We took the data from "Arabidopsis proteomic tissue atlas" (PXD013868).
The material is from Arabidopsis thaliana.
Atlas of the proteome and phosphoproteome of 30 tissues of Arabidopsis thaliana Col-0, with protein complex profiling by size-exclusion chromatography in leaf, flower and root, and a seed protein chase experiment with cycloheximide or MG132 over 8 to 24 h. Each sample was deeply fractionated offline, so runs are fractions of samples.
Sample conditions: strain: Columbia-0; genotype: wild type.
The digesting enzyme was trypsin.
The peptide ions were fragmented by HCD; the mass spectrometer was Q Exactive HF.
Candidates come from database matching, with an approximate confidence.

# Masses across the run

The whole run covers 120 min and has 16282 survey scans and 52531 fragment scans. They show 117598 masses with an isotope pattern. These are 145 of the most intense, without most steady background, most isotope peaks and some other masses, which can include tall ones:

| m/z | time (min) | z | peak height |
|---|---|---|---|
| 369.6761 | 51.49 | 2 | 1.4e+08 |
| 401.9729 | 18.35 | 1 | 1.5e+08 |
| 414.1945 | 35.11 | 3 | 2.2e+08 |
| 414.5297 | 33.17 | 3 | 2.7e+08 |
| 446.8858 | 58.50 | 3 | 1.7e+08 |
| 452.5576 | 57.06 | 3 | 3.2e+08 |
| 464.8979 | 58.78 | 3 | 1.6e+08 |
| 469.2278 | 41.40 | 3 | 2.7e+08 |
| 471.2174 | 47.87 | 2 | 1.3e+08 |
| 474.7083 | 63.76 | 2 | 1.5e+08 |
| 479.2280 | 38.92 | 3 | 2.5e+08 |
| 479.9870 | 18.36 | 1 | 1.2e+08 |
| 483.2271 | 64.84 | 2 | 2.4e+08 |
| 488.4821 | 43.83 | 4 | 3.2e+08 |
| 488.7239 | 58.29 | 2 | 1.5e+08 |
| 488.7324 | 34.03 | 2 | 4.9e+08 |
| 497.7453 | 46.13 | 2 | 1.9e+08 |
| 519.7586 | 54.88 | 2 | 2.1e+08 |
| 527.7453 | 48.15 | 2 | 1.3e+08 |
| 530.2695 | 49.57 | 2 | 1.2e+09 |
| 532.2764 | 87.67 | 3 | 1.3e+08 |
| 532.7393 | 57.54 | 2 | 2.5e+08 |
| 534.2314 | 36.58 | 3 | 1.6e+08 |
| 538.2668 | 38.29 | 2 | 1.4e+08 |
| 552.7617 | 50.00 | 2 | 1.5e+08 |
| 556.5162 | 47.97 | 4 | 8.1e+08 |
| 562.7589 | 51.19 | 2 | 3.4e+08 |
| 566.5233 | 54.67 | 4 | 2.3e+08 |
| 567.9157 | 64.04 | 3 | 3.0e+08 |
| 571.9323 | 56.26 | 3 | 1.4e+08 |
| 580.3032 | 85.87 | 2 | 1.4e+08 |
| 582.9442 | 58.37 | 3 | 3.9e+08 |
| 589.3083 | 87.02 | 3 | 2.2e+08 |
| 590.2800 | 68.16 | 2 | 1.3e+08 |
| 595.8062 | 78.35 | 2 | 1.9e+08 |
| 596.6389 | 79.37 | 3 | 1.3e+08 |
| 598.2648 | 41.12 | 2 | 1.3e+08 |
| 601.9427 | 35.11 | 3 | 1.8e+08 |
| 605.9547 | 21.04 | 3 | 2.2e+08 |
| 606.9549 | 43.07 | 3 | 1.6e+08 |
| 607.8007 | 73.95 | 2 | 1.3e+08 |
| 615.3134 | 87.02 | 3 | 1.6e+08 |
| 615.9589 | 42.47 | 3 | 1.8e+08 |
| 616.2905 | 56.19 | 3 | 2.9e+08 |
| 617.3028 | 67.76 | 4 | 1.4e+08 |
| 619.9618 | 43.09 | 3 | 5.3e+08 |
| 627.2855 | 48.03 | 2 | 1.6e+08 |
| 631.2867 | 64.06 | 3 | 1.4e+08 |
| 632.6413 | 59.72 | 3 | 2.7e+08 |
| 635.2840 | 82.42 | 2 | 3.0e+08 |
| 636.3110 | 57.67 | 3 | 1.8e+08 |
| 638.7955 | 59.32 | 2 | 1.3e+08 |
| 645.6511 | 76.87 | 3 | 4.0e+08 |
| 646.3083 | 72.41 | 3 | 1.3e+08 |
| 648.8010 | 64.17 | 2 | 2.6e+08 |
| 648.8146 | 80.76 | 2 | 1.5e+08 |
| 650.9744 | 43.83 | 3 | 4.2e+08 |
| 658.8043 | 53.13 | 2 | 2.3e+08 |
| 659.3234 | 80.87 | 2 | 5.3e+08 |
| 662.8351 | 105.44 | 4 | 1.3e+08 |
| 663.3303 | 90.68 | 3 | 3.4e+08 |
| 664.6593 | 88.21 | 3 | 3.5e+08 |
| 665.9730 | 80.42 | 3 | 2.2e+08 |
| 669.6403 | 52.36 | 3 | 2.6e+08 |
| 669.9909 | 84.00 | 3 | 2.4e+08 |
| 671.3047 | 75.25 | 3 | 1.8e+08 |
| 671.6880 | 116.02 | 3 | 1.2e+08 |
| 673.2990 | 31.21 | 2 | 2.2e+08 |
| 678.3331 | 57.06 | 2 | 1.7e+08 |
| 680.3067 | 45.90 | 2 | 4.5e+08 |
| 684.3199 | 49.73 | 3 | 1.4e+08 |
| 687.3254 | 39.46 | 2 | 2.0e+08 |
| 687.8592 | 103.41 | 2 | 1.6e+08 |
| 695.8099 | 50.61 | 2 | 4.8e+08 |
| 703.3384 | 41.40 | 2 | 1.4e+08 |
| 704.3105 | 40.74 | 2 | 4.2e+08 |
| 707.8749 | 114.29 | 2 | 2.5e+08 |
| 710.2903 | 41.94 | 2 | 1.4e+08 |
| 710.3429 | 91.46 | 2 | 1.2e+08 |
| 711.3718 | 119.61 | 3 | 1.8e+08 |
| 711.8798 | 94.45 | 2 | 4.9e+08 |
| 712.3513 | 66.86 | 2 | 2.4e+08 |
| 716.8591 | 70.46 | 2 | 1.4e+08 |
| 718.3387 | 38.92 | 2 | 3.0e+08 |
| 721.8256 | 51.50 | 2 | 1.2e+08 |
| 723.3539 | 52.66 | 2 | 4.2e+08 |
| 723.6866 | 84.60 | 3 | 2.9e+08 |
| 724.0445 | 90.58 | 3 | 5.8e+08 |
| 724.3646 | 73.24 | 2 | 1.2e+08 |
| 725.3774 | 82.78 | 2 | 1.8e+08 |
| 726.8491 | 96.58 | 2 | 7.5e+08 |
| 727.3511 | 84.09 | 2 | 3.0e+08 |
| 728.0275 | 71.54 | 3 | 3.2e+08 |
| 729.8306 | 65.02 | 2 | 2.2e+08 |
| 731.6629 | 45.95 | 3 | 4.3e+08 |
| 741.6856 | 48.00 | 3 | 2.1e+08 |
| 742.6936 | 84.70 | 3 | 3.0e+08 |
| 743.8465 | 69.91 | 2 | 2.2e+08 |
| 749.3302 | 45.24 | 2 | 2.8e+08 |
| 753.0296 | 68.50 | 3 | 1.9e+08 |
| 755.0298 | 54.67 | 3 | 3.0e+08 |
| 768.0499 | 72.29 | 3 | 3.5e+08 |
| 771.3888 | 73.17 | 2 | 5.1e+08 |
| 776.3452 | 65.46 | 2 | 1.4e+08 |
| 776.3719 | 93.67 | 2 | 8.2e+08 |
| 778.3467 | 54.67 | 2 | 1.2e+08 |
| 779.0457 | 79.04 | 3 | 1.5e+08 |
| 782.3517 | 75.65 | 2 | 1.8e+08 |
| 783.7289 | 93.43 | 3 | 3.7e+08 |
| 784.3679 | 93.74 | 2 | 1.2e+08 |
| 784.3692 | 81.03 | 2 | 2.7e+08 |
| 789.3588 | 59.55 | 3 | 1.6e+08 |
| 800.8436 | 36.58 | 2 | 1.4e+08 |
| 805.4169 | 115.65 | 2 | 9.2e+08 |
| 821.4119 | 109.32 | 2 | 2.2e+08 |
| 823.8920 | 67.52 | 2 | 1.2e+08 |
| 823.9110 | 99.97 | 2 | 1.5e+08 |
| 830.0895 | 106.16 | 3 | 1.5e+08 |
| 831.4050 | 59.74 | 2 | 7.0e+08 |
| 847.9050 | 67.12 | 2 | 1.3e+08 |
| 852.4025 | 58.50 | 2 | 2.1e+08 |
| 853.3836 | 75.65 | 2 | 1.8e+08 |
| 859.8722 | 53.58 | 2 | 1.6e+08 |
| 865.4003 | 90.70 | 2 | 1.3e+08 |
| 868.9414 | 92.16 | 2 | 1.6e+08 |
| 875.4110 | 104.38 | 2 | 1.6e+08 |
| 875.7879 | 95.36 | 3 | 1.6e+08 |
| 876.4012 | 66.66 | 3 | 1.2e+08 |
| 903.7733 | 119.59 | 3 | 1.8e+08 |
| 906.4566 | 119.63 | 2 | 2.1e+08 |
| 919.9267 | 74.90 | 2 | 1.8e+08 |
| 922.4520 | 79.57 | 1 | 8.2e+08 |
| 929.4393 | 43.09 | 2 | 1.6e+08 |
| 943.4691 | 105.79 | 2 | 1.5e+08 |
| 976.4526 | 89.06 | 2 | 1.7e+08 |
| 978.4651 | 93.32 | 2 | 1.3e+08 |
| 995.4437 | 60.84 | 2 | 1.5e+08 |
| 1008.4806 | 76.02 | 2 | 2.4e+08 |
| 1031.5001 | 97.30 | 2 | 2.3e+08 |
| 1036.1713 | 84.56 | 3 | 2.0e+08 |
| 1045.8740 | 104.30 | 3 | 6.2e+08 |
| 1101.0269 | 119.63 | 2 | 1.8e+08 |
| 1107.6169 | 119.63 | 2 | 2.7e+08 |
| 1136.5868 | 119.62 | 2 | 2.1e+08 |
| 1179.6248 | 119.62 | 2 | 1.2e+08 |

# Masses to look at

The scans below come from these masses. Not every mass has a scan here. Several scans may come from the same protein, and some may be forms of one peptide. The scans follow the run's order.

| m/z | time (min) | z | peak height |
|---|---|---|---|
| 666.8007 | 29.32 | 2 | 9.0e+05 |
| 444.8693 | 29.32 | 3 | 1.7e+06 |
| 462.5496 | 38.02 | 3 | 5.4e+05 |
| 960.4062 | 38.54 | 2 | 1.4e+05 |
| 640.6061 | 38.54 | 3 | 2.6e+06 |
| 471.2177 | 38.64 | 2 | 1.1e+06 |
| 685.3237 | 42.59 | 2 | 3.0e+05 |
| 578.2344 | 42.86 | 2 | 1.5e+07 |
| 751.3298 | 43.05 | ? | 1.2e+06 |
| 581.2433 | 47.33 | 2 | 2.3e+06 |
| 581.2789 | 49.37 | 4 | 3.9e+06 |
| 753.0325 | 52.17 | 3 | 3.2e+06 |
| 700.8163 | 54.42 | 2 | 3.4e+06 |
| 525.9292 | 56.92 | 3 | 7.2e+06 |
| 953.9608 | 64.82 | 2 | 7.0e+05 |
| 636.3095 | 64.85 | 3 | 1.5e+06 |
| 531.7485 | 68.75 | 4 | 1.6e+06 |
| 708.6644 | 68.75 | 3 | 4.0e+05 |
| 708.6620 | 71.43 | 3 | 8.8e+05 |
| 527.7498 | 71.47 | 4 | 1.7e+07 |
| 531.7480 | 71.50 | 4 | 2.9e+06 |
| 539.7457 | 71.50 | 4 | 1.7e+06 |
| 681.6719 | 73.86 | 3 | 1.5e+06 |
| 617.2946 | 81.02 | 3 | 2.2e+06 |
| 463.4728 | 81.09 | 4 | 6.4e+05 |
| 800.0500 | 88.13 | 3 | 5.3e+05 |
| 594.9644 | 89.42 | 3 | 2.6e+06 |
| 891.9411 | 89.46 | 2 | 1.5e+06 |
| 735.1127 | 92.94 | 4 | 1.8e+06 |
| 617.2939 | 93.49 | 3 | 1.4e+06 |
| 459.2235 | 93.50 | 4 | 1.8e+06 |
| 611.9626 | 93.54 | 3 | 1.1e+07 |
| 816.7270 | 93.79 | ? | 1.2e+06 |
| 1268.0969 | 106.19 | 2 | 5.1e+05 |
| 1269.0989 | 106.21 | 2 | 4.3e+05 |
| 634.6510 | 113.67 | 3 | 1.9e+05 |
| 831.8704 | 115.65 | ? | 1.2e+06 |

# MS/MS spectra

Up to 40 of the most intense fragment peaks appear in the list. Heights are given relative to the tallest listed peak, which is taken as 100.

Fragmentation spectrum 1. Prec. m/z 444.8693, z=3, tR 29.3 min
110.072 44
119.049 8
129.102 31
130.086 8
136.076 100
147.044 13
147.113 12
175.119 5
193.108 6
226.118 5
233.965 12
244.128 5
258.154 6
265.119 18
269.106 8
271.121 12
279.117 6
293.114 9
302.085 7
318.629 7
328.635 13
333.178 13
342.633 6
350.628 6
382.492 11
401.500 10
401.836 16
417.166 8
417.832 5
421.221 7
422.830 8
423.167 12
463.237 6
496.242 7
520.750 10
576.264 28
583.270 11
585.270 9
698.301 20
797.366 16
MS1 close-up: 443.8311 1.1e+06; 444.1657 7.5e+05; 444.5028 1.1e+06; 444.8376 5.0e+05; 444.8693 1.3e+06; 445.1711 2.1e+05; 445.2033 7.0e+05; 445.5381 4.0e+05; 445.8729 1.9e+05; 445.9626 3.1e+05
Best match: YEDKVDSYGEK
Assignment confidence: 0.99
Ions assigned: y1-18 (129.10), y1-17 (130.09), imm Y (136.08), y1 (147.11), internal DK (244.13), a2 (265.12), b2 (293.11), y3 (333.18), y8^2+ (463.24), y4 (496.24), y9^2+ (520.75), y10-18^2+ (576.26), y5 (583.27), y10^2+ (585.27), y6 (698.30), y7 (797.37)

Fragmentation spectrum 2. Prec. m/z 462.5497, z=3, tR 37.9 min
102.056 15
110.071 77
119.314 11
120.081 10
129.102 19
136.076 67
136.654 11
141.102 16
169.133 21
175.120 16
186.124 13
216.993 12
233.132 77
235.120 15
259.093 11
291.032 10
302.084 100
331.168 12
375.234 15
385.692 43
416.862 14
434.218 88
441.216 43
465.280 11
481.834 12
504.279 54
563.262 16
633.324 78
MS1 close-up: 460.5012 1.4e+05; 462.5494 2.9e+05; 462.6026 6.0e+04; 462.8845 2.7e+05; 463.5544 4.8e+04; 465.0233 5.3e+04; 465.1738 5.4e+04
Best match: M(ox)IEEPHEELSR
Assignment confidence: 0.99
Ions assigned: imm E (102.06), imm H (110.07), y1 (175.12), a2 (233.13), internal PH (235.12), internal EE (259.09), y3 (375.23), y6^2+ (385.69), y7^2+ (434.22), p-64^3+ (441.22), y4 (504.28), y9^2+ (563.26), y5 (633.32)

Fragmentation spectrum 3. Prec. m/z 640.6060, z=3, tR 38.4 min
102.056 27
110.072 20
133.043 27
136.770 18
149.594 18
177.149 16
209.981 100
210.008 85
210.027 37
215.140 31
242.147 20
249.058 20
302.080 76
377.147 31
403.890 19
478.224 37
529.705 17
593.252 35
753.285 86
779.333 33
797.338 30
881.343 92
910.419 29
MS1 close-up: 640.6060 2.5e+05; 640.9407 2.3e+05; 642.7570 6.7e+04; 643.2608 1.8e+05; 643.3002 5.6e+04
Best match: ELSSHGDALEGAC(cam)DDSTR
Assignment confidence: 0.90
Ions assigned: a1 (102.06), imm H (110.07), imm C(cam) (133.04), a2 (215.14), y6^2+ (377.15), y4 (478.22), y5 (593.25), y6 (753.29), b8-18 (779.33), b8 (797.34), y8 (881.34), b9 (910.42)

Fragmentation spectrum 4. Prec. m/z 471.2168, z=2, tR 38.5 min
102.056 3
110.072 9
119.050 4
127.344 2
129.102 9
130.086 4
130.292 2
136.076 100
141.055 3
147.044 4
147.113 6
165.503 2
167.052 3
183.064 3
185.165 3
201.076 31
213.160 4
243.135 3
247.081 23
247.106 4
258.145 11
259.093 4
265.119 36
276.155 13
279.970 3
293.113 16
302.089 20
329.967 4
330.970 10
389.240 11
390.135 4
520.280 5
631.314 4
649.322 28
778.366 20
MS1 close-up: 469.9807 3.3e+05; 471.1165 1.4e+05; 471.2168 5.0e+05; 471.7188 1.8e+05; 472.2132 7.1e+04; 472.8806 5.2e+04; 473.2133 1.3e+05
Best match: YEEMIEK
Assignment confidence: 0.99
Ions assigned: imm E (102.06), y1-18 (129.10), y1-17 (130.09), imm Y (136.08), y1 (147.11), internal IE (243.14), y2-18 (258.15), internal EE (259.09), a2 (265.12), y2 (276.16), b2 (293.11), y3 (389.24), internal EEM (390.14), y4 (520.28), y5-18 (631.31), y5 (649.32), y6 (778.37)

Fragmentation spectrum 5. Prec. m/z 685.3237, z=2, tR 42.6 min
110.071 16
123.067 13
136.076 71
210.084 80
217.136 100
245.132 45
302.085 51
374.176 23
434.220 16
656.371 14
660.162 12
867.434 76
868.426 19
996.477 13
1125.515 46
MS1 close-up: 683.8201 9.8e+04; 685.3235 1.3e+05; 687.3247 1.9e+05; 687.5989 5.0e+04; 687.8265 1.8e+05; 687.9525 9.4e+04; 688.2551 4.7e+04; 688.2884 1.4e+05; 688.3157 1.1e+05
Best match: MIEEPHEELSR
Assignment confidence: 0.90
Ions assigned: imm H (110.07), a2 (217.14), b2 (245.13), b3 (374.18), y7^2+ (434.22), y7 (867.43), y8 (996.48), y9 (1125.52)

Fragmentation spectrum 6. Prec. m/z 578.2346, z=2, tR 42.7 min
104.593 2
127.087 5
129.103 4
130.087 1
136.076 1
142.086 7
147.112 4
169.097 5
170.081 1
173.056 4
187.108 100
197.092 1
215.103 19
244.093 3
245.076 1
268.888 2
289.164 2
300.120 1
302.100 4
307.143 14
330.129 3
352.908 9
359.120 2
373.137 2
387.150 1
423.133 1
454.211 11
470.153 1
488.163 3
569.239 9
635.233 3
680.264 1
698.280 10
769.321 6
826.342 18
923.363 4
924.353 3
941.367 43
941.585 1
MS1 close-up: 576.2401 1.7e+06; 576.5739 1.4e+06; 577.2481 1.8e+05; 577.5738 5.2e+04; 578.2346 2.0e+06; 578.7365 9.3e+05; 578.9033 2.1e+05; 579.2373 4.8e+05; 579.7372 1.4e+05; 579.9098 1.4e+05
Best match: DVDGAEDFC(cam)K
Assignment confidence: 0.99
Ions assigned: y1-18 (129.10), y1-17 (130.09), y1 (147.11), internal DG (173.06), a2 (187.11), b2-18 (197.09), b2 (215.10), internal DGA (244.09), internal ED (245.08), y2 (307.14), b3 (330.13), internal DGAE (373.14), b4 (387.15), internal DFC(cam) (423.13), y3 (454.21), y4 (569.24), y5 (698.28), y6 (769.32), y7 (826.34), y8-18 (923.36), y8 (941.37)

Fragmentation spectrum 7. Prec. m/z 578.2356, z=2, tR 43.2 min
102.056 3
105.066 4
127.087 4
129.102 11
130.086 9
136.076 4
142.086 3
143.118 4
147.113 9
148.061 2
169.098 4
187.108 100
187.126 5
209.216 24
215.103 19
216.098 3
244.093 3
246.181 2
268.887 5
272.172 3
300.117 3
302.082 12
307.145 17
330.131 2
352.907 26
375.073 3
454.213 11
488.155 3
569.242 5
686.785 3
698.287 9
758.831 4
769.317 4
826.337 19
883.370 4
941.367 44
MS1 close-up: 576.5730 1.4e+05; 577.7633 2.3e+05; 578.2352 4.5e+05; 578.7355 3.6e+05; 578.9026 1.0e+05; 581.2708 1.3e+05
Same precursor as scan 6. The peaks in common include that scan's y1, y2, y3, y4, y5, y6, y7 and y8.
Best match: DVDGAEDFC(cam)K
Assignment confidence: 0.99
Ions assigned: imm E (102.06), y1-18 (129.10), y1-17 (130.09), y1 (147.11), a2 (187.11), b2 (215.10), internal DGA (244.09), y2 (307.15), b3 (330.13), y3 (454.21), y4 (569.24), y5 (698.29), y6 (769.32), y7 (826.34), y8 (941.37)

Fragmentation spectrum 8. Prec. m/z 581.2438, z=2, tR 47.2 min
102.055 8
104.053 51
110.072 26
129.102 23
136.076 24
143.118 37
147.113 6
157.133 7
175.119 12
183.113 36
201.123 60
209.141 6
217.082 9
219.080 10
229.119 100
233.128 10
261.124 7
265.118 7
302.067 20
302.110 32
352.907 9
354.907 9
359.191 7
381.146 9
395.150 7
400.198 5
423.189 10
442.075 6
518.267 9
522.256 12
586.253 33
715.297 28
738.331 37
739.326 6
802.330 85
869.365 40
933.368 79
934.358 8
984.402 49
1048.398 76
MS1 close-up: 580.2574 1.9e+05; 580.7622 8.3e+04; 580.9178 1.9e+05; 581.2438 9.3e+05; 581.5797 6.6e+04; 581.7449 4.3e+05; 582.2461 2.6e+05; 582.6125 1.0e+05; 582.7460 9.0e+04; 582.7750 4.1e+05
Best match: IDMSEYM(ox)EK
Assignment confidence: 0.99
Ions assigned: imm E (102.06), imm M (104.05), y1-18 (129.10), imm Y (136.08), y1 (147.11), a2 (201.12), internal SE (217.08), internal MS (219.08), b2 (229.12), y3-64 (359.19), y3 (423.19), y4-64 (522.26), y4 (586.25), y5 (715.30), y6-64 (738.33), y6 (802.33), y7-64 (869.37), y7 (933.37), y8-64 (984.40), y8 (1048.40)

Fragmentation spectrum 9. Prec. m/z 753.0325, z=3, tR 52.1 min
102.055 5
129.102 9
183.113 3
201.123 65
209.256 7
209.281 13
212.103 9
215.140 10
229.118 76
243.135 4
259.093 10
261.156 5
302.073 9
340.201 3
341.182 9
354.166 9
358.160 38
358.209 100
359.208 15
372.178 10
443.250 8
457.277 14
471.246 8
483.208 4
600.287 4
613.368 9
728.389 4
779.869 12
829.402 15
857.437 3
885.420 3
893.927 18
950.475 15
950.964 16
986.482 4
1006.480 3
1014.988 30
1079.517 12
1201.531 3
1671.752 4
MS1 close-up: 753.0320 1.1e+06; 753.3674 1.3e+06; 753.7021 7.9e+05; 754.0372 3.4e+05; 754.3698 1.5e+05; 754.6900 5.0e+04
Best match: VEEIEVNTDNKEEDGVVPNK
Assignment confidence: 0.99
Ions assigned: imm E (102.06), y1-18 (129.10), a2 (201.12), internal PN (212.10), internal EI-28 (215.14), b2 (229.12), internal EI (243.14), internal EE (259.09), y2 (261.16), y3-18 (340.20), y3-17 (341.18), internal EEI-18 (354.17), b3 (358.16), y3 (358.21), internal EEI (372.18), a4 (443.25), y4 (457.28), b4 (471.25), b5 (600.29), y6 (613.37), y7 (728.39), y14^2+ (779.87), y15^2+ (829.40), y8 (857.44), y16-17^2+ (885.42), y16^2+ (893.93), y17^2+ (950.48), y9 (986.48), y18-17^2+ (1006.48), y18^2+ (1014.99), y19^2+ (1079.52)

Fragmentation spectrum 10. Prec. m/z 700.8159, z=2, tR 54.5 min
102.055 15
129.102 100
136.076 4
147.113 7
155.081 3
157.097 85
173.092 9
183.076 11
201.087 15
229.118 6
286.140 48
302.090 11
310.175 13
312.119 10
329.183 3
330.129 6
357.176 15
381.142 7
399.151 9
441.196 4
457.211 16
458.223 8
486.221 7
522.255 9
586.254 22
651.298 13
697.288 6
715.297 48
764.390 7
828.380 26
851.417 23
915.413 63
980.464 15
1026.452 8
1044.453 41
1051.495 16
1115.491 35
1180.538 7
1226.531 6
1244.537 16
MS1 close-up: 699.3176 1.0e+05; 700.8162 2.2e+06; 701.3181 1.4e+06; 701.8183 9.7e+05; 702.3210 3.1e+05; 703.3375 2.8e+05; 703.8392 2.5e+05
Best match: GVEAESIEEM(ox)YK
Assignment confidence: 0.99
Ions assigned: imm E (102.06), a2 (129.10), imm Y (136.08), y1 (147.11), b2 (157.10), internal EA-28 (173.09), internal EA-18 (183.08), internal EA (201.09), internal VE (229.12), b3 (286.14), y2 (310.18), internal EAE-18 (312.12), a4 (329.18), internal EAE (330.13), b4 (357.18), y3 (457.21), a5 (458.22), b5 (486.22), y4-64 (522.26), y4 (586.25), y5-64 (651.30), y5-18 (697.29), y5 (715.30), y6 (828.38), y7-64 (851.42), y7 (915.41), y8-18 (1026.45), y8 (1044.45), y9-64 (1051.50), y9 (1115.49), y10-64 (1180.54), y10-18 (1226.53), y10 (1244.54)

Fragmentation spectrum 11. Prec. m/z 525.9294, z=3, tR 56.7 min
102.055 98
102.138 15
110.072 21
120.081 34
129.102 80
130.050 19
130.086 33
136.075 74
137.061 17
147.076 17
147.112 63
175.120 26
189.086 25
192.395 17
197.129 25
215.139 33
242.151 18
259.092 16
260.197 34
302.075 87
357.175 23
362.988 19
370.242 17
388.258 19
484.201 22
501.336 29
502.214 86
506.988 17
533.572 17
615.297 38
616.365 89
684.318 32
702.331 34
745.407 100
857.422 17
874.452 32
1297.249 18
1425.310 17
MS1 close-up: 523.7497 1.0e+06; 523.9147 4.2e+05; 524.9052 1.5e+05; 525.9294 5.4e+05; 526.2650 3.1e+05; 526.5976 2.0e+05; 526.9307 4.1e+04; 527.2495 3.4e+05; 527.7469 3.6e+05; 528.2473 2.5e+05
Best match: KEEDLSEEDLQLK
Assignment confidence: 0.99
Ions assigned: imm E (102.06), y1-18 (129.10), y1-17 (130.09), y1 (147.11), internal LQ (242.15), internal EE (259.09), y2 (260.20), internal DLQ (357.18), y3-18 (370.24), y3 (388.26), b4-18 (484.20), y4 (501.34), b4 (502.21), b5 (615.30), y5 (616.37), b6-18 (684.32), b6 (702.33), y6 (745.41), y7-17 (857.42), y7 (874.45)

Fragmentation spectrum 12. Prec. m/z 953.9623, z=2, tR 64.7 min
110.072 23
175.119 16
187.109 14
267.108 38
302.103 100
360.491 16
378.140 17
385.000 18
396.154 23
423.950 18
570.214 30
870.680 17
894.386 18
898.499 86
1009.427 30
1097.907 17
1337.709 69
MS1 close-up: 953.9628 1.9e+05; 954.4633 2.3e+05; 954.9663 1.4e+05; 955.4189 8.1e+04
Best match: HEESSPNLDPAVEVVER
Assignment confidence: 0.90
Ions assigned: imm H (110.07), y1 (175.12), b2 (267.11), b3-18 (378.14), b3 (396.15), b5 (570.21), b8 (894.39), y8 (898.50), b9 (1009.43), y12 (1337.71)

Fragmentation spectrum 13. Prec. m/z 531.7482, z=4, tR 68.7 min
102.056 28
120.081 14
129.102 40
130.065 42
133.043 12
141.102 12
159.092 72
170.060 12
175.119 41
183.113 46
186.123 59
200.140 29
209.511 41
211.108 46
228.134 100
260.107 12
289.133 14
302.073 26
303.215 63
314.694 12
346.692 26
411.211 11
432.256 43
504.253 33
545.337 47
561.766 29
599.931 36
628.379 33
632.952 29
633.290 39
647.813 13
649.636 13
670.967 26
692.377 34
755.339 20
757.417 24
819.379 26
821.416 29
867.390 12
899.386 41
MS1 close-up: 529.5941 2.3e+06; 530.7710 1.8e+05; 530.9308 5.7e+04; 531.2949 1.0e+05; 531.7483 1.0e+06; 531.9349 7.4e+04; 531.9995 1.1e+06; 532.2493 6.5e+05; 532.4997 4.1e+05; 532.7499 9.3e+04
Best match: LNVC(cam)KEEEDWEM(ox)IEKR
Assignment confidence: 0.99
Ions assigned: imm E (102.06), imm C(cam) (133.04), imm W (159.09), y1 (175.12), a2 (200.14), b2-17 (211.11), b2 (228.13), internal VC(cam) (260.11), internal C(cam)K (289.13), y2 (303.22), y5-64^2+ (314.69), y5^2+ (346.69), y6^2+ (411.21), y3 (432.26), y7^2+ (504.25), y4 (545.34), y8^2+ (561.77), y13^3+ (599.93), y5-64 (628.38), y14^3+ (632.95), y14^3+ 13C (633.29), y15^3+ (670.97), y5 (692.38), y11^2+ (755.34), y6-64 (757.42), y12^2+ (819.38), y6 (821.42), y13-64^2+ (867.39), y13^2+ (899.39)

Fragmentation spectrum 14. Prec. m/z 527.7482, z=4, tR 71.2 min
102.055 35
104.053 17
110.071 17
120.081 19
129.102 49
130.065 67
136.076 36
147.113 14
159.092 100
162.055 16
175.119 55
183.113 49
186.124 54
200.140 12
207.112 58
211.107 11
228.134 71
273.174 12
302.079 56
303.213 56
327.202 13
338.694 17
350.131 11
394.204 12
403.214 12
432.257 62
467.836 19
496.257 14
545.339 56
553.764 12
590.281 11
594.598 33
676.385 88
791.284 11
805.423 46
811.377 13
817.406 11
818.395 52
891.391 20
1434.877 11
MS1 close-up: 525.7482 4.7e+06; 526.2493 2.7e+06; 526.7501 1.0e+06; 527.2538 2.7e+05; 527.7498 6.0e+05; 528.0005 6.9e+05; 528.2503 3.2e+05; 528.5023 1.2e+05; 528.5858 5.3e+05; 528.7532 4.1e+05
Relative to scan 13, this peptide measures about 16.00 Da lighter. The peaks in common include scan 13's b2, y1, y2, y3 and y4. Shifted by that mass, divided by the ion's charge: scan 13's y5 to 676.39, y5^2+ to 338.69, y6 to 805.42, y6^2+ to 403.21, y7^2+ to 496.26.
Best match: LNVC(cam)KEEEDWEMIEKR
Assignment confidence: 0.99
Ions assigned: imm E (102.06), imm M (104.05), imm W (159.09), y1 (175.12), a2 (200.14), b2-17 (211.11), b2 (228.13), y4^2+ (273.17), y2 (303.21), b3 (327.20), y5^2+ (338.69), y6-18^2+ (394.20), y6^2+ (403.21), y3 (432.26), y7^2+ (496.26), y4 (545.34), y8^2+ (553.76), y13^3+ (594.60), y5 (676.39), y6 (805.42), y12^2+ (811.38), y13^2+ (891.39)

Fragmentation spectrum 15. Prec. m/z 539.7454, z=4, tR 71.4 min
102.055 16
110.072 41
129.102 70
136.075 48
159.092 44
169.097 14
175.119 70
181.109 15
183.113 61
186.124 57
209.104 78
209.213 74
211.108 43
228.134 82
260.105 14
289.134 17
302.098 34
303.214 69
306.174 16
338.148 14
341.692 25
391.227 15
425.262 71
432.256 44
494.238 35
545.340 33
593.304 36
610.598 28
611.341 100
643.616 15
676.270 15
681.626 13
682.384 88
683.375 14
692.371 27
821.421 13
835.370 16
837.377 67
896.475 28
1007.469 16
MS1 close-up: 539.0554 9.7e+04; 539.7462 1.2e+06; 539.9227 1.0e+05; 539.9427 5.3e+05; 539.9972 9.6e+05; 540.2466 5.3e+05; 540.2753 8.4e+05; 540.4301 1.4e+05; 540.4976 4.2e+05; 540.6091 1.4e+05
Against scan 13, the neutral mass is about 31.99 Da heavier. The peaks in common include scan 13's b2, y1, y2, y3, y4, y5 and y6. Moved by the same mass, divided by the ion's charge: that scan's y12^2+ to 835.37, y13^3+ to 610.60, y14^3+ to 643.62, y15^3+ to 681.63.
Best match: LNVC(cam)KEEEDW(diox)EM(ox)IEKR
Assignment confidence: 0.80
Ions assigned: imm E (102.06), imm W (159.09), y1 (175.12), b2-17 (211.11), b2 (228.13), y2 (303.21), y3 (432.26), y4 (545.34), y13^3+ (610.60), y14^3+ (643.62), y15^3+ (681.63), y5 (692.37), y6 (821.42), y12^2+ (835.37)

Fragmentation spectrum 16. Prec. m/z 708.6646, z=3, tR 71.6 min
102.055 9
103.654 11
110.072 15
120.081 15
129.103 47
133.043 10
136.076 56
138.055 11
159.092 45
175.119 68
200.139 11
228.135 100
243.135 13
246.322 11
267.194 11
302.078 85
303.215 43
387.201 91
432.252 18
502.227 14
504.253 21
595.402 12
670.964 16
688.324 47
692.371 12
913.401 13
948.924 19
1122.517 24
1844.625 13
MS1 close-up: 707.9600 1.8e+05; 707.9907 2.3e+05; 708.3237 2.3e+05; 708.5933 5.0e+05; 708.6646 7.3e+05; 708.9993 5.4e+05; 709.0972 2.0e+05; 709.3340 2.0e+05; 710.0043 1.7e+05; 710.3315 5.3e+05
The same neutral mass as scan 13, at another charge, but 3 min later. Recurring here: that scan's b2, y1, y2, y3, y5, y7^2+ and y15^3+.
Best match: LNVC(cam)KEEEDWEM(ox)IEKR
Assignment confidence: 0.90
Ions assigned: imm E (102.06), imm C(cam) (133.04), imm W (159.09), y1 (175.12), a2 (200.14), b2 (228.14), internal IE (243.14), y2 (303.22), y3 (432.25), y7^2+ (504.25), y15^3+ (670.96), y5 (692.37), y14^2+ (948.92), y8 (1122.52)

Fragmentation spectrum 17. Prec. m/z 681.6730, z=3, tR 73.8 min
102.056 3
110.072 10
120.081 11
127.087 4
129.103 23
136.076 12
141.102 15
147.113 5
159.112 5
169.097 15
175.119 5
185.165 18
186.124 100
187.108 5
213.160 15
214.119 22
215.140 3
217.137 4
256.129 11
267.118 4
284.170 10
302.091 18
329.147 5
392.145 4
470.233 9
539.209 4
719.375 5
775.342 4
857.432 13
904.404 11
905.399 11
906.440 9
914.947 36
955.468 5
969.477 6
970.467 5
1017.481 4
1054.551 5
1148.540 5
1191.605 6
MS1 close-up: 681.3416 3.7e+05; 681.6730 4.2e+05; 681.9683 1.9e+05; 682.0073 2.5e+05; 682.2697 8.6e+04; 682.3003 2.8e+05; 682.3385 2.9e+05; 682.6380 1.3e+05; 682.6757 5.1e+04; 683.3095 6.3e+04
Best match: NVDFEFVHVELKDGEHK as its M+1 isotope
Assignment confidence: 0.99
Ions assigned: imm E (102.06), imm H (110.07), imm F (120.08), y1-18 (129.10), y1 (147.11), a2 (186.12), b2 (214.12), y2 (284.17), b3 (329.15), internal DFE (392.15), y4 (470.23), internal DFEF (539.21), y12^2+ (719.38), y14^2+ (857.43), y15-17^2+ (906.44), y15^2+ (914.95), y8 (955.47), y9 (1054.55), y10 (1191.61)

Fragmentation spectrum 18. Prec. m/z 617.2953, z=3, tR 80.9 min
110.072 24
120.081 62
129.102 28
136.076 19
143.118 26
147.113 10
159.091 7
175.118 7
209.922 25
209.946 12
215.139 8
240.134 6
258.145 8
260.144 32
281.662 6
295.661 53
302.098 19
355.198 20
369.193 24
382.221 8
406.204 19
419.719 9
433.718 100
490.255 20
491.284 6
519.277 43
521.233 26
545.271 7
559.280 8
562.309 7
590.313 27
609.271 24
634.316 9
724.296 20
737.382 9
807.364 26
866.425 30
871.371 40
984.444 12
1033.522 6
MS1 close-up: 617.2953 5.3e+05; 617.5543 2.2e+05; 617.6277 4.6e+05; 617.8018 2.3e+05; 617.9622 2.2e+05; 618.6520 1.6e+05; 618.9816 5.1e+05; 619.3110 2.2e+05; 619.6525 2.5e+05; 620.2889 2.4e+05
Best match: RPQHAFEIFDWM(ox)EK
Assignment confidence: 0.99
Ions assigned: imm H (110.07), imm F (120.08), y1-18 (129.10), y1 (147.11), imm W (159.09), y2-18 (258.15), b4^2+ (260.14), b5^2+ (295.66), b6^2+ (369.19), b3 (382.22), b7^2+ (433.72), b8^2+ (490.26), a4 (491.28), b4 (519.28), y4-64 (545.27), b5 (590.31), y4 (609.27), y5 (724.30), b6 (737.38), y6-64 (807.36), b7 (866.43), y6 (871.37), y7 (984.44)

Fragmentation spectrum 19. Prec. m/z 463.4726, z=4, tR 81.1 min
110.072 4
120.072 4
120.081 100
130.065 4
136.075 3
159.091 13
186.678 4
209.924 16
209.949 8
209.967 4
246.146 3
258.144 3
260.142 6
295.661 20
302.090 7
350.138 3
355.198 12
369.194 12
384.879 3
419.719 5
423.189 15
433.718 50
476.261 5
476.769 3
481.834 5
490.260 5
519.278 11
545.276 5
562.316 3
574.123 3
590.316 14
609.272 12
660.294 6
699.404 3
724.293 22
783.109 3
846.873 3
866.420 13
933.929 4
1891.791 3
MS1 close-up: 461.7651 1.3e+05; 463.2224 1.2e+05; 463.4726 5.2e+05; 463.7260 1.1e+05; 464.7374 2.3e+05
Best match: RPQHAFEIFDWM(ox)EK as its M+1 isotope
Assignment confidence: 0.98
Ions assigned: imm H (110.07), imm F (120.08), imm W (159.09), y2-18 (258.14), b4^2+ (260.14), b5^2+ (295.66), b6^2+ (369.19), y3 (423.19), b7^2+ (433.72), b8^2+ (490.26), b4 (519.28), b5 (590.32), y4 (609.27), y5-64 (660.29), y5 (724.29), b7 (866.42)

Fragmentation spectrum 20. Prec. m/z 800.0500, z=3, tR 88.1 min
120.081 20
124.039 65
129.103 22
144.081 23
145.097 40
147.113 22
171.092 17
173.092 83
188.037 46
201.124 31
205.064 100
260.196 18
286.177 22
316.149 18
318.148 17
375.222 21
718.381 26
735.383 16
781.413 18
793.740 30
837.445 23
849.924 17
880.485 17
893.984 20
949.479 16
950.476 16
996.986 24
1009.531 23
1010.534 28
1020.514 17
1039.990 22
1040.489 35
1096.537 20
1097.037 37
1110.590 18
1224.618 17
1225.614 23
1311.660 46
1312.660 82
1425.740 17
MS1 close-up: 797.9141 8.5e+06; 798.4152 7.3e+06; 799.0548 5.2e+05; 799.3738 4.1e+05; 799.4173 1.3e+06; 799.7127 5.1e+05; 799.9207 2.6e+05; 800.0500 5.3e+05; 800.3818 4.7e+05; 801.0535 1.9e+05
Best match: GM(ox)ISSC(cam)FEPHLTPYIELEEK as its M+2 isotope
Assignment confidence: 0.60
Ions assigned: imm F (120.08), y1-18 (129.10), y1 (147.11), b2 (205.06), b3 (318.15), y17^2+ (1039.99), y17^2+ 13C (1040.49), y18^2+ (1096.54), y18^2+ 13C (1097.04)

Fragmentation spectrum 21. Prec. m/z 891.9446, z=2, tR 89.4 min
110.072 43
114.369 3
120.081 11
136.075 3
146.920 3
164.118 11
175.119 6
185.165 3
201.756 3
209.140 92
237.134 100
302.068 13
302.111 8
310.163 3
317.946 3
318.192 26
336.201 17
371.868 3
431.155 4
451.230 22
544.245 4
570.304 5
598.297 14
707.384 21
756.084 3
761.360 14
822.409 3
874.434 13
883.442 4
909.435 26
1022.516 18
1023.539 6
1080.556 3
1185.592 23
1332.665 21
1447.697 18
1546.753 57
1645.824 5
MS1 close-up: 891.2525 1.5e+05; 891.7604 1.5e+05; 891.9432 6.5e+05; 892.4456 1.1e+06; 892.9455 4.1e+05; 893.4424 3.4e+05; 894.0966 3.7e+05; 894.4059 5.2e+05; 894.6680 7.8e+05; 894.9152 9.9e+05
Best match: HVVDFYISDFQSGLR
Assignment confidence: 0.99
Ions assigned: imm H (110.07), imm F (120.08), imm Y (136.08), y1 (175.12), a2 (209.14), b2 (237.13), b3-18 (318.19), b3 (336.20), b4 (451.23), a5 (570.30), b5 (598.30), y6 (707.38), b6 (761.36), y7 (822.41), b7 (874.43), y8 (909.44), y9 (1022.52), y10 (1185.59), y11 (1332.67), y12 (1447.70), y13 (1546.75), y14 (1645.82)

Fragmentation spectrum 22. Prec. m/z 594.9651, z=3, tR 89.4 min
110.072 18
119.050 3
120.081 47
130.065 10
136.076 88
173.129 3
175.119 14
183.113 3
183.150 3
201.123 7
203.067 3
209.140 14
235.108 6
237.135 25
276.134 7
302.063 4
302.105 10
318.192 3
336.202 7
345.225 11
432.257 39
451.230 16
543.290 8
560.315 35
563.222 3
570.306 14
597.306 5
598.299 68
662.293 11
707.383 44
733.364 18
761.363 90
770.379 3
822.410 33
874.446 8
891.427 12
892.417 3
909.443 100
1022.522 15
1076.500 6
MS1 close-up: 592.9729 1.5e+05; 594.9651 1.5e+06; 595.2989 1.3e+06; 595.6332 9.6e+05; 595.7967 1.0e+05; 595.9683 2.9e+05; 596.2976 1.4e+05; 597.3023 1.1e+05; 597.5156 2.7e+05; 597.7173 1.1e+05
Same neutral mass as scan 21, at another charge and at about the same time. Recurring here: scan 21's b5, b6, b7, y1, y6, y7, y8 and y9.
Best match: HVVDFYISDFQSGLR
Assignment confidence: 0.99
Ions assigned: imm H (110.07), imm F (120.08), imm Y (136.08), internal IS-28 (173.13), y1 (175.12), internal IS-18 (183.11), internal IS (201.12), internal SD (203.07), a2 (209.14), b2 (237.14), internal FQ (276.13), b3-18 (318.19), b3 (336.20), y3 (345.23), y4 (432.26), b4 (451.23), y5-17 (543.29), y5 (560.32), a5 (570.31), b5 (598.30), y6 (707.38), a6 (733.36), b6 (761.36), y7 (822.41), b7 (874.45), y8-18 (891.43), y8-17 (892.42), y8 (909.44), y9 (1022.52), b9 (1076.50)

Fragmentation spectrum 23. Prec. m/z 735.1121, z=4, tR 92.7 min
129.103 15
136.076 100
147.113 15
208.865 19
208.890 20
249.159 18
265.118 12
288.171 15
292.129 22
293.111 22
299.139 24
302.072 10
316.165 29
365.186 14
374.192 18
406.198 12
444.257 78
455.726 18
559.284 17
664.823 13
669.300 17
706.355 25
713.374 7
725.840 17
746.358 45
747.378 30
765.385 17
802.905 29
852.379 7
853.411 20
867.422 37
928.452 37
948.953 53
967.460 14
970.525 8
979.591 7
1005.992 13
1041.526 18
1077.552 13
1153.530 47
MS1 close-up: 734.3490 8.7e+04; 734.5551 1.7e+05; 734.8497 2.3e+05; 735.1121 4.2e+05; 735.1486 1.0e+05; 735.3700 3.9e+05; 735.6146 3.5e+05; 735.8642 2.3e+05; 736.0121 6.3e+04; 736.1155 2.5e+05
Best match: HPGTAVTTYIYELYNEDTRPGPVSEK
Assignment confidence: 0.90
Ions assigned: y1-18 (129.10), imm Y (136.08), y1 (147.11), internal TY (265.12), internal YE (293.11), b8-18^2+ (374.19), internal IYE (406.20), b9-18^2+ (455.73), y12^2+ (664.82), y7 (713.37), y13^2+ (746.36), b8-18 (747.38), b8 (765.39), y14^2+ (802.91), b15-18^2+ (853.41), y15^2+ (867.42), b9 (928.45), y16^2+ (948.95), y9 (970.53), b10 (1041.53)

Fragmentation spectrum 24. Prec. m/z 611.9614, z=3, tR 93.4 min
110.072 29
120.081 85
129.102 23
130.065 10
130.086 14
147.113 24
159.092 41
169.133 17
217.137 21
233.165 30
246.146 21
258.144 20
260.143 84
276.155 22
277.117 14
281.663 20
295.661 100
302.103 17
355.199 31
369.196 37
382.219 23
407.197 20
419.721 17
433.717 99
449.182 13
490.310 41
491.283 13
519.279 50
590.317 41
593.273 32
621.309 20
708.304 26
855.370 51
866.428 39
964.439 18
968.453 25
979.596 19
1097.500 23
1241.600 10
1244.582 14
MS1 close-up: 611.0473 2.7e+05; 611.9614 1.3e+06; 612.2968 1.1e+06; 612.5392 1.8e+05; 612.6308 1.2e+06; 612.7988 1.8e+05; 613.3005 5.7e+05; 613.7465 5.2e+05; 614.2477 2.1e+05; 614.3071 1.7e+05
Relative to scan 18, the neutral mass is about 16.00 Da lighter. Shared peaks include that scan's b4, b4^2+, b5, b5^2+, b6^2+, b7, b7^2+ and y1. Moved by the same mass: that scan's y4 to 593.27, y5 to 708.30, y6 to 855.37, y7 to 968.45.
Best match: RPQHAFEIFDWMEK
Assignment confidence: 0.99
Ions assigned: imm H (110.07), imm F (120.08), y1-18 (129.10), y1-17 (130.09), y1 (147.11), imm W (159.09), y2-18 (258.14), b4^2+ (260.14), y2 (276.16), internal FE (277.12), b5^2+ (295.66), b6^2+ (369.20), b3 (382.22), y3 (407.20), b7^2+ (433.72), internal FDW (449.18), a4 (491.28), b4 (519.28), b5 (590.32), y4 (593.27), b10^2+ (621.31), y5 (708.30), y6 (855.37), b7 (866.43), y7 (968.45), y8 (1097.50), b10 (1241.60)

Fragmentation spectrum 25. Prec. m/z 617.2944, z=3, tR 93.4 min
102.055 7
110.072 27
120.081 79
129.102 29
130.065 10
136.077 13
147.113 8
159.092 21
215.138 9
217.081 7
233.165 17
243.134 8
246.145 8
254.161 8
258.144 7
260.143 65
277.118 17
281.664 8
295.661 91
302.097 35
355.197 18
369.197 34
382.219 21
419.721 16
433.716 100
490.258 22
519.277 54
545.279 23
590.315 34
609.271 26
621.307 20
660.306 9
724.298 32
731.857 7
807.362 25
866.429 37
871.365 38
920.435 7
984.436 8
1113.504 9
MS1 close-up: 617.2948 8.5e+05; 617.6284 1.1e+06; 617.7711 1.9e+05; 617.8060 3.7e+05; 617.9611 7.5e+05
The same precursor as scan 18, but 13 min later. The peaks in common include that scan's b6^2+, b7, b7^2+, b8^2+, y1, y4, y5 and y6.
Best match: RPQHAFEIFDWM(ox)EK
Assignment confidence: 0.99
Ions assigned: imm E (102.06), imm H (110.07), imm F (120.08), y1-18 (129.10), y1 (147.11), imm W (159.09), internal EI-28 (215.14), internal EI (243.13), b2 (254.16), y2-18 (258.14), b4^2+ (260.14), internal FE (277.12), b5^2+ (295.66), b6^2+ (369.20), b3 (382.22), b7^2+ (433.72), b8^2+ (490.26), b4 (519.28), b5 (590.32), y4 (609.27), b10^2+ (621.31), y5 (724.30), y6-64 (807.36), b7 (866.43), y6 (871.37), y8 (1113.50)

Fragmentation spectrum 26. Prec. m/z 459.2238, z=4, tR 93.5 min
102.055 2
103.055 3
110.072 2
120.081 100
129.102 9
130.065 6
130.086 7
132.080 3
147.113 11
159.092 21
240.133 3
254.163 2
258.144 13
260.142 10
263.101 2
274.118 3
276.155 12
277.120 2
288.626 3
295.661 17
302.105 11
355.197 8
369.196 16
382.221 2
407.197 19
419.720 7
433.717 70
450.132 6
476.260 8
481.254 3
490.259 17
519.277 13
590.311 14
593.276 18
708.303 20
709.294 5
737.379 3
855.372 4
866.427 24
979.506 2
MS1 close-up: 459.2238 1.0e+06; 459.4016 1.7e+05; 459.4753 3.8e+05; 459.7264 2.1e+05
The same neutral mass as scan 24, in a different charge state and at about the same time. Recurring here: scan 24's b7, b7^2+, y1, y2, y3, y4, y5 and y6.
Best match: RPQHAFEIFDWMEK
Assignment confidence: 0.99
Ions assigned: imm E (102.06), imm H (110.07), imm F (120.08), y1-18 (129.10), y1-17 (130.09), y1 (147.11), imm W (159.09), b2 (254.16), y2-18 (258.14), b4^2+ (260.14), internal FD (263.10), y2 (276.16), internal FE (277.12), y4-17^2+ (288.63), b5^2+ (295.66), b6^2+ (369.20), b3 (382.22), y3 (407.20), b7^2+ (433.72), b8-18^2+ (481.25), b8^2+ (490.26), b4 (519.28), b5 (590.31), y4 (593.28), y5 (708.30), b6 (737.38), y6 (855.37), b7 (866.43), b8 (979.51)

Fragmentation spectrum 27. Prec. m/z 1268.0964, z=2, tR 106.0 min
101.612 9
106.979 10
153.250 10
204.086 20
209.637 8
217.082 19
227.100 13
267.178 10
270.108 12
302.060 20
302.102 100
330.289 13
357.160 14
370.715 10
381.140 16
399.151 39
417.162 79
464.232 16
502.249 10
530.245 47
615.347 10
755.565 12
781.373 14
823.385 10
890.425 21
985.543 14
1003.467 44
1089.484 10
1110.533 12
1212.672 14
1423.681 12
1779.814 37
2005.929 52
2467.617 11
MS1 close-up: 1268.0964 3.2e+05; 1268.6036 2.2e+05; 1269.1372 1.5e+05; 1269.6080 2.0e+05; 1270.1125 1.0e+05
Best match: EASEIPEPC(cam)VALETDISMVSTEK
Assignment confidence: 0.90
Ions assigned: internal SE (217.08), internal PE (227.10), b3-18 (270.11), internal PC(cam)V (357.16), b4-18 (399.15), b4 (417.16), y4 (464.23), a5 (502.25), b5 (530.25), y7 (781.37), y16^2+ (890.43), y18^2+ (1003.47), y10 (1110.53), y13 (1423.68), y18 (2005.93)

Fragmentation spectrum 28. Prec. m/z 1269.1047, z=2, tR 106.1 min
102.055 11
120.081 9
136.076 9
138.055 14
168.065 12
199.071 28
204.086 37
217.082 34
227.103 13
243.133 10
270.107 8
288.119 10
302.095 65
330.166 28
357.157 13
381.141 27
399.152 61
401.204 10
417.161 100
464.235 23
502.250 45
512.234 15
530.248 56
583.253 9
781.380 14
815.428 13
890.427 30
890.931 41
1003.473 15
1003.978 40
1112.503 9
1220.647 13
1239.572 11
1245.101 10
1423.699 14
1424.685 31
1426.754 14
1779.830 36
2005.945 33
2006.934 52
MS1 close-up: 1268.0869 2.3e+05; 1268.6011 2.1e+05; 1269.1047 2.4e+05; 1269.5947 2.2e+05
Best match: EASEIPEPC(cam)VALETDISMVSTEK as its M+2 isotope
Assignment confidence: 0.90
Ions assigned: a1 (102.06), internal SE-18 (199.07), internal SE (217.08), internal PE (227.10), internal EI (243.13), b3-18 (270.11), b3 (288.12), internal SEI (330.17), internal PC(cam)V (357.16), b4-18 (399.15), internal ASEI (401.20), b4 (417.16), y4 (464.24), a5 (502.25), b5-18 (512.23), b5 (530.25), internal PEPC(cam)V (583.25), y7 (781.38), y16^2+ (890.43), y16^2+ 13C (890.93), y18^2+ (1003.47), y18^2+ 13C (1003.98), b10 (1112.50), y11 (1239.57), y13 (1423.70), y16 (1779.83), y18 (2005.95), y18 13C (2006.93)

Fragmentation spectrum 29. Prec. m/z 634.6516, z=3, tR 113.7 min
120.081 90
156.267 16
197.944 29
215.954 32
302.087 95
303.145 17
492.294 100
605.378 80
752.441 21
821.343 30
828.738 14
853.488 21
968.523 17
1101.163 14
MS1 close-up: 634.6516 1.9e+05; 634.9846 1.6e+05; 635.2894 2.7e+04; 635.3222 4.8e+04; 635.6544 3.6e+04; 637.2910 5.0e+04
Best match: YRPSDDSLDTFLGFLR
Assignment confidence: 0.90
Ions assigned: imm F (120.08), b2-17 (303.15), y4 (492.29), y5 (605.38), y6 (752.44), b7 (821.34), y7 (853.49), y8 (968.52)

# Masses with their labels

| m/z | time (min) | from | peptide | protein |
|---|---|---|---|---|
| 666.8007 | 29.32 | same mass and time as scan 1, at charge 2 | YEDKVDSYGEK | RTNLB2 |
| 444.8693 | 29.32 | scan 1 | YEDKVDSYGEK | RTNLB2 |
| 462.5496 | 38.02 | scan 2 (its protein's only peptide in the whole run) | M(ox)IEEPHEELSR | PRH (rests on one peptide) |
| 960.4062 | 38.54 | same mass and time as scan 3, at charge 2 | ELSSHGDALEGAC(cam)DDSTR | IQM3 |
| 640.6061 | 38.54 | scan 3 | ELSSHGDALEGAC(cam)DDSTR | IQM3 |
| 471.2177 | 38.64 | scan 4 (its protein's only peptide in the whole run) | YEEMIEK | XXT4 (or a close relative) (rests on one peptide) |
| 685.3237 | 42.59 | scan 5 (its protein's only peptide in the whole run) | MIEEPHEELSR | PRH (rests on one peptide) |
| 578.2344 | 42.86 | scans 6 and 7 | DVDGAEDFC(cam)K | At1g02370 |
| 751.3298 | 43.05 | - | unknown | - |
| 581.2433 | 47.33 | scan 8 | IDMSEYM(ox)EK | CLPB3 |
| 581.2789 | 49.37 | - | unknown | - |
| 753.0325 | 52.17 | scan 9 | VEEIEVNTDNKEEDGVVPNK | hypothetical protein (A0A7G2ET39) |
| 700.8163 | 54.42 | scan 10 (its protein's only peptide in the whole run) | GVEAESIEEM(ox)YK | RPL5B (rests on one peptide) |
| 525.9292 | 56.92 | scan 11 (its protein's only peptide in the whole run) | KEEDLSEEDLQLK | RPN1B (rests on one peptide) |
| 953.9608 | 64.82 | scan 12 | HEESSPNLDPAVEVVER | RTNLB2 |
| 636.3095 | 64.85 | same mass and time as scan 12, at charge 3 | HEESSPNLDPAVEVVER | RTNLB2 |
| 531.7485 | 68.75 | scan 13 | LNVC(cam)KEEEDWEM(ox)IEKR | At5g52840 |
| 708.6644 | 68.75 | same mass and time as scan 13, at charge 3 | LNVC(cam)KEEEDWEM(ox)IEKR | At5g52840 |
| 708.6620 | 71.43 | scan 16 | LNVC(cam)KEEEDWEM(ox)IEKR | At5g52840 |
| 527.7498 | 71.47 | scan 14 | LNVC(cam)KEEEDWEMIEKR | At5g52840 |
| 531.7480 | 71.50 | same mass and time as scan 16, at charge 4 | LNVC(cam)KEEEDWEM(ox)IEKR | At5g52840 |
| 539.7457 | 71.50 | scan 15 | LNVC(cam)KEEEDW(diox)EM(ox)IEKR (uncertain) | At5g52840, if the peptide is right |
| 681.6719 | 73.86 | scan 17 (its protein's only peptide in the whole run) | NVDFEFVHVELKDGEHK as its M+1 isotope | GSTF6 (rests on one peptide) |
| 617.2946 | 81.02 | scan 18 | RPQHAFEIFDWM(ox)EK | At1g02370 |
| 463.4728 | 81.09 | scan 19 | RPQHAFEIFDWM(ox)EK as its M+1 isotope | At1g02370 |
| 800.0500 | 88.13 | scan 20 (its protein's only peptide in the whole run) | GM(ox)ISSC(cam)FEPHLTPYIELEEK as its M+2 isotope (uncertain) | VPS53, if the peptide is right (rests on one peptide) |
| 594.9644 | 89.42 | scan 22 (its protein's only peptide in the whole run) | HVVDFYISDFQSGLR | At1g16860 (rests on one peptide) |
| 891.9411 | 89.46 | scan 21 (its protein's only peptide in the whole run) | HVVDFYISDFQSGLR | At1g16860 (rests on one peptide) |
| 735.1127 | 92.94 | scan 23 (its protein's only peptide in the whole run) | HPGTAVTTYIYELYNEDTRPGPVSEK | At2g01630 (rests on one peptide) |
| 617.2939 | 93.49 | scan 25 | RPQHAFEIFDWM(ox)EK | At1g02370 |
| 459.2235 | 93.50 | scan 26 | RPQHAFEIFDWMEK | At1g02370 |
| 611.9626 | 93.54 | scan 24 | RPQHAFEIFDWMEK | At1g02370 |
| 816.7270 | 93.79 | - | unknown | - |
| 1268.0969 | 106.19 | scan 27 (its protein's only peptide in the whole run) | EASEIPEPC(cam)VALETDISMVSTEK | CGF1 (rests on one peptide) |
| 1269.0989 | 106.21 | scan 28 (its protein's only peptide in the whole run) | EASEIPEPC(cam)VALETDISMVSTEK as its M+2 isotope | CGF1 (rests on one peptide) |
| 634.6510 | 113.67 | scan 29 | YRPSDDSLDTFLGFLR | IQM3 |
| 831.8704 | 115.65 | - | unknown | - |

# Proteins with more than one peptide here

- Scans 1 and 12: 2 peptides of Reticulon-like protein B2 (RTNLB2, Q9SUT9). These scans cover residues 7-23 and 230-240 of its 271 residues.
- Scans 3 and 29: 2 peptides of IQ domain-containing protein IQM3 (IQM3, Q9LFA4). These scans cover residues 30-47 and 285-300 of its 456 residues.
- Scans 6, 7, 18, 19, 24, 25 and 26: 2 peptides of Pentatricopeptide repeat-containing protein At1g02370, mitochondrial (At1g02370, Q9FZ24). These scans cover residues 118-131 and 474-483 of its 537 residues.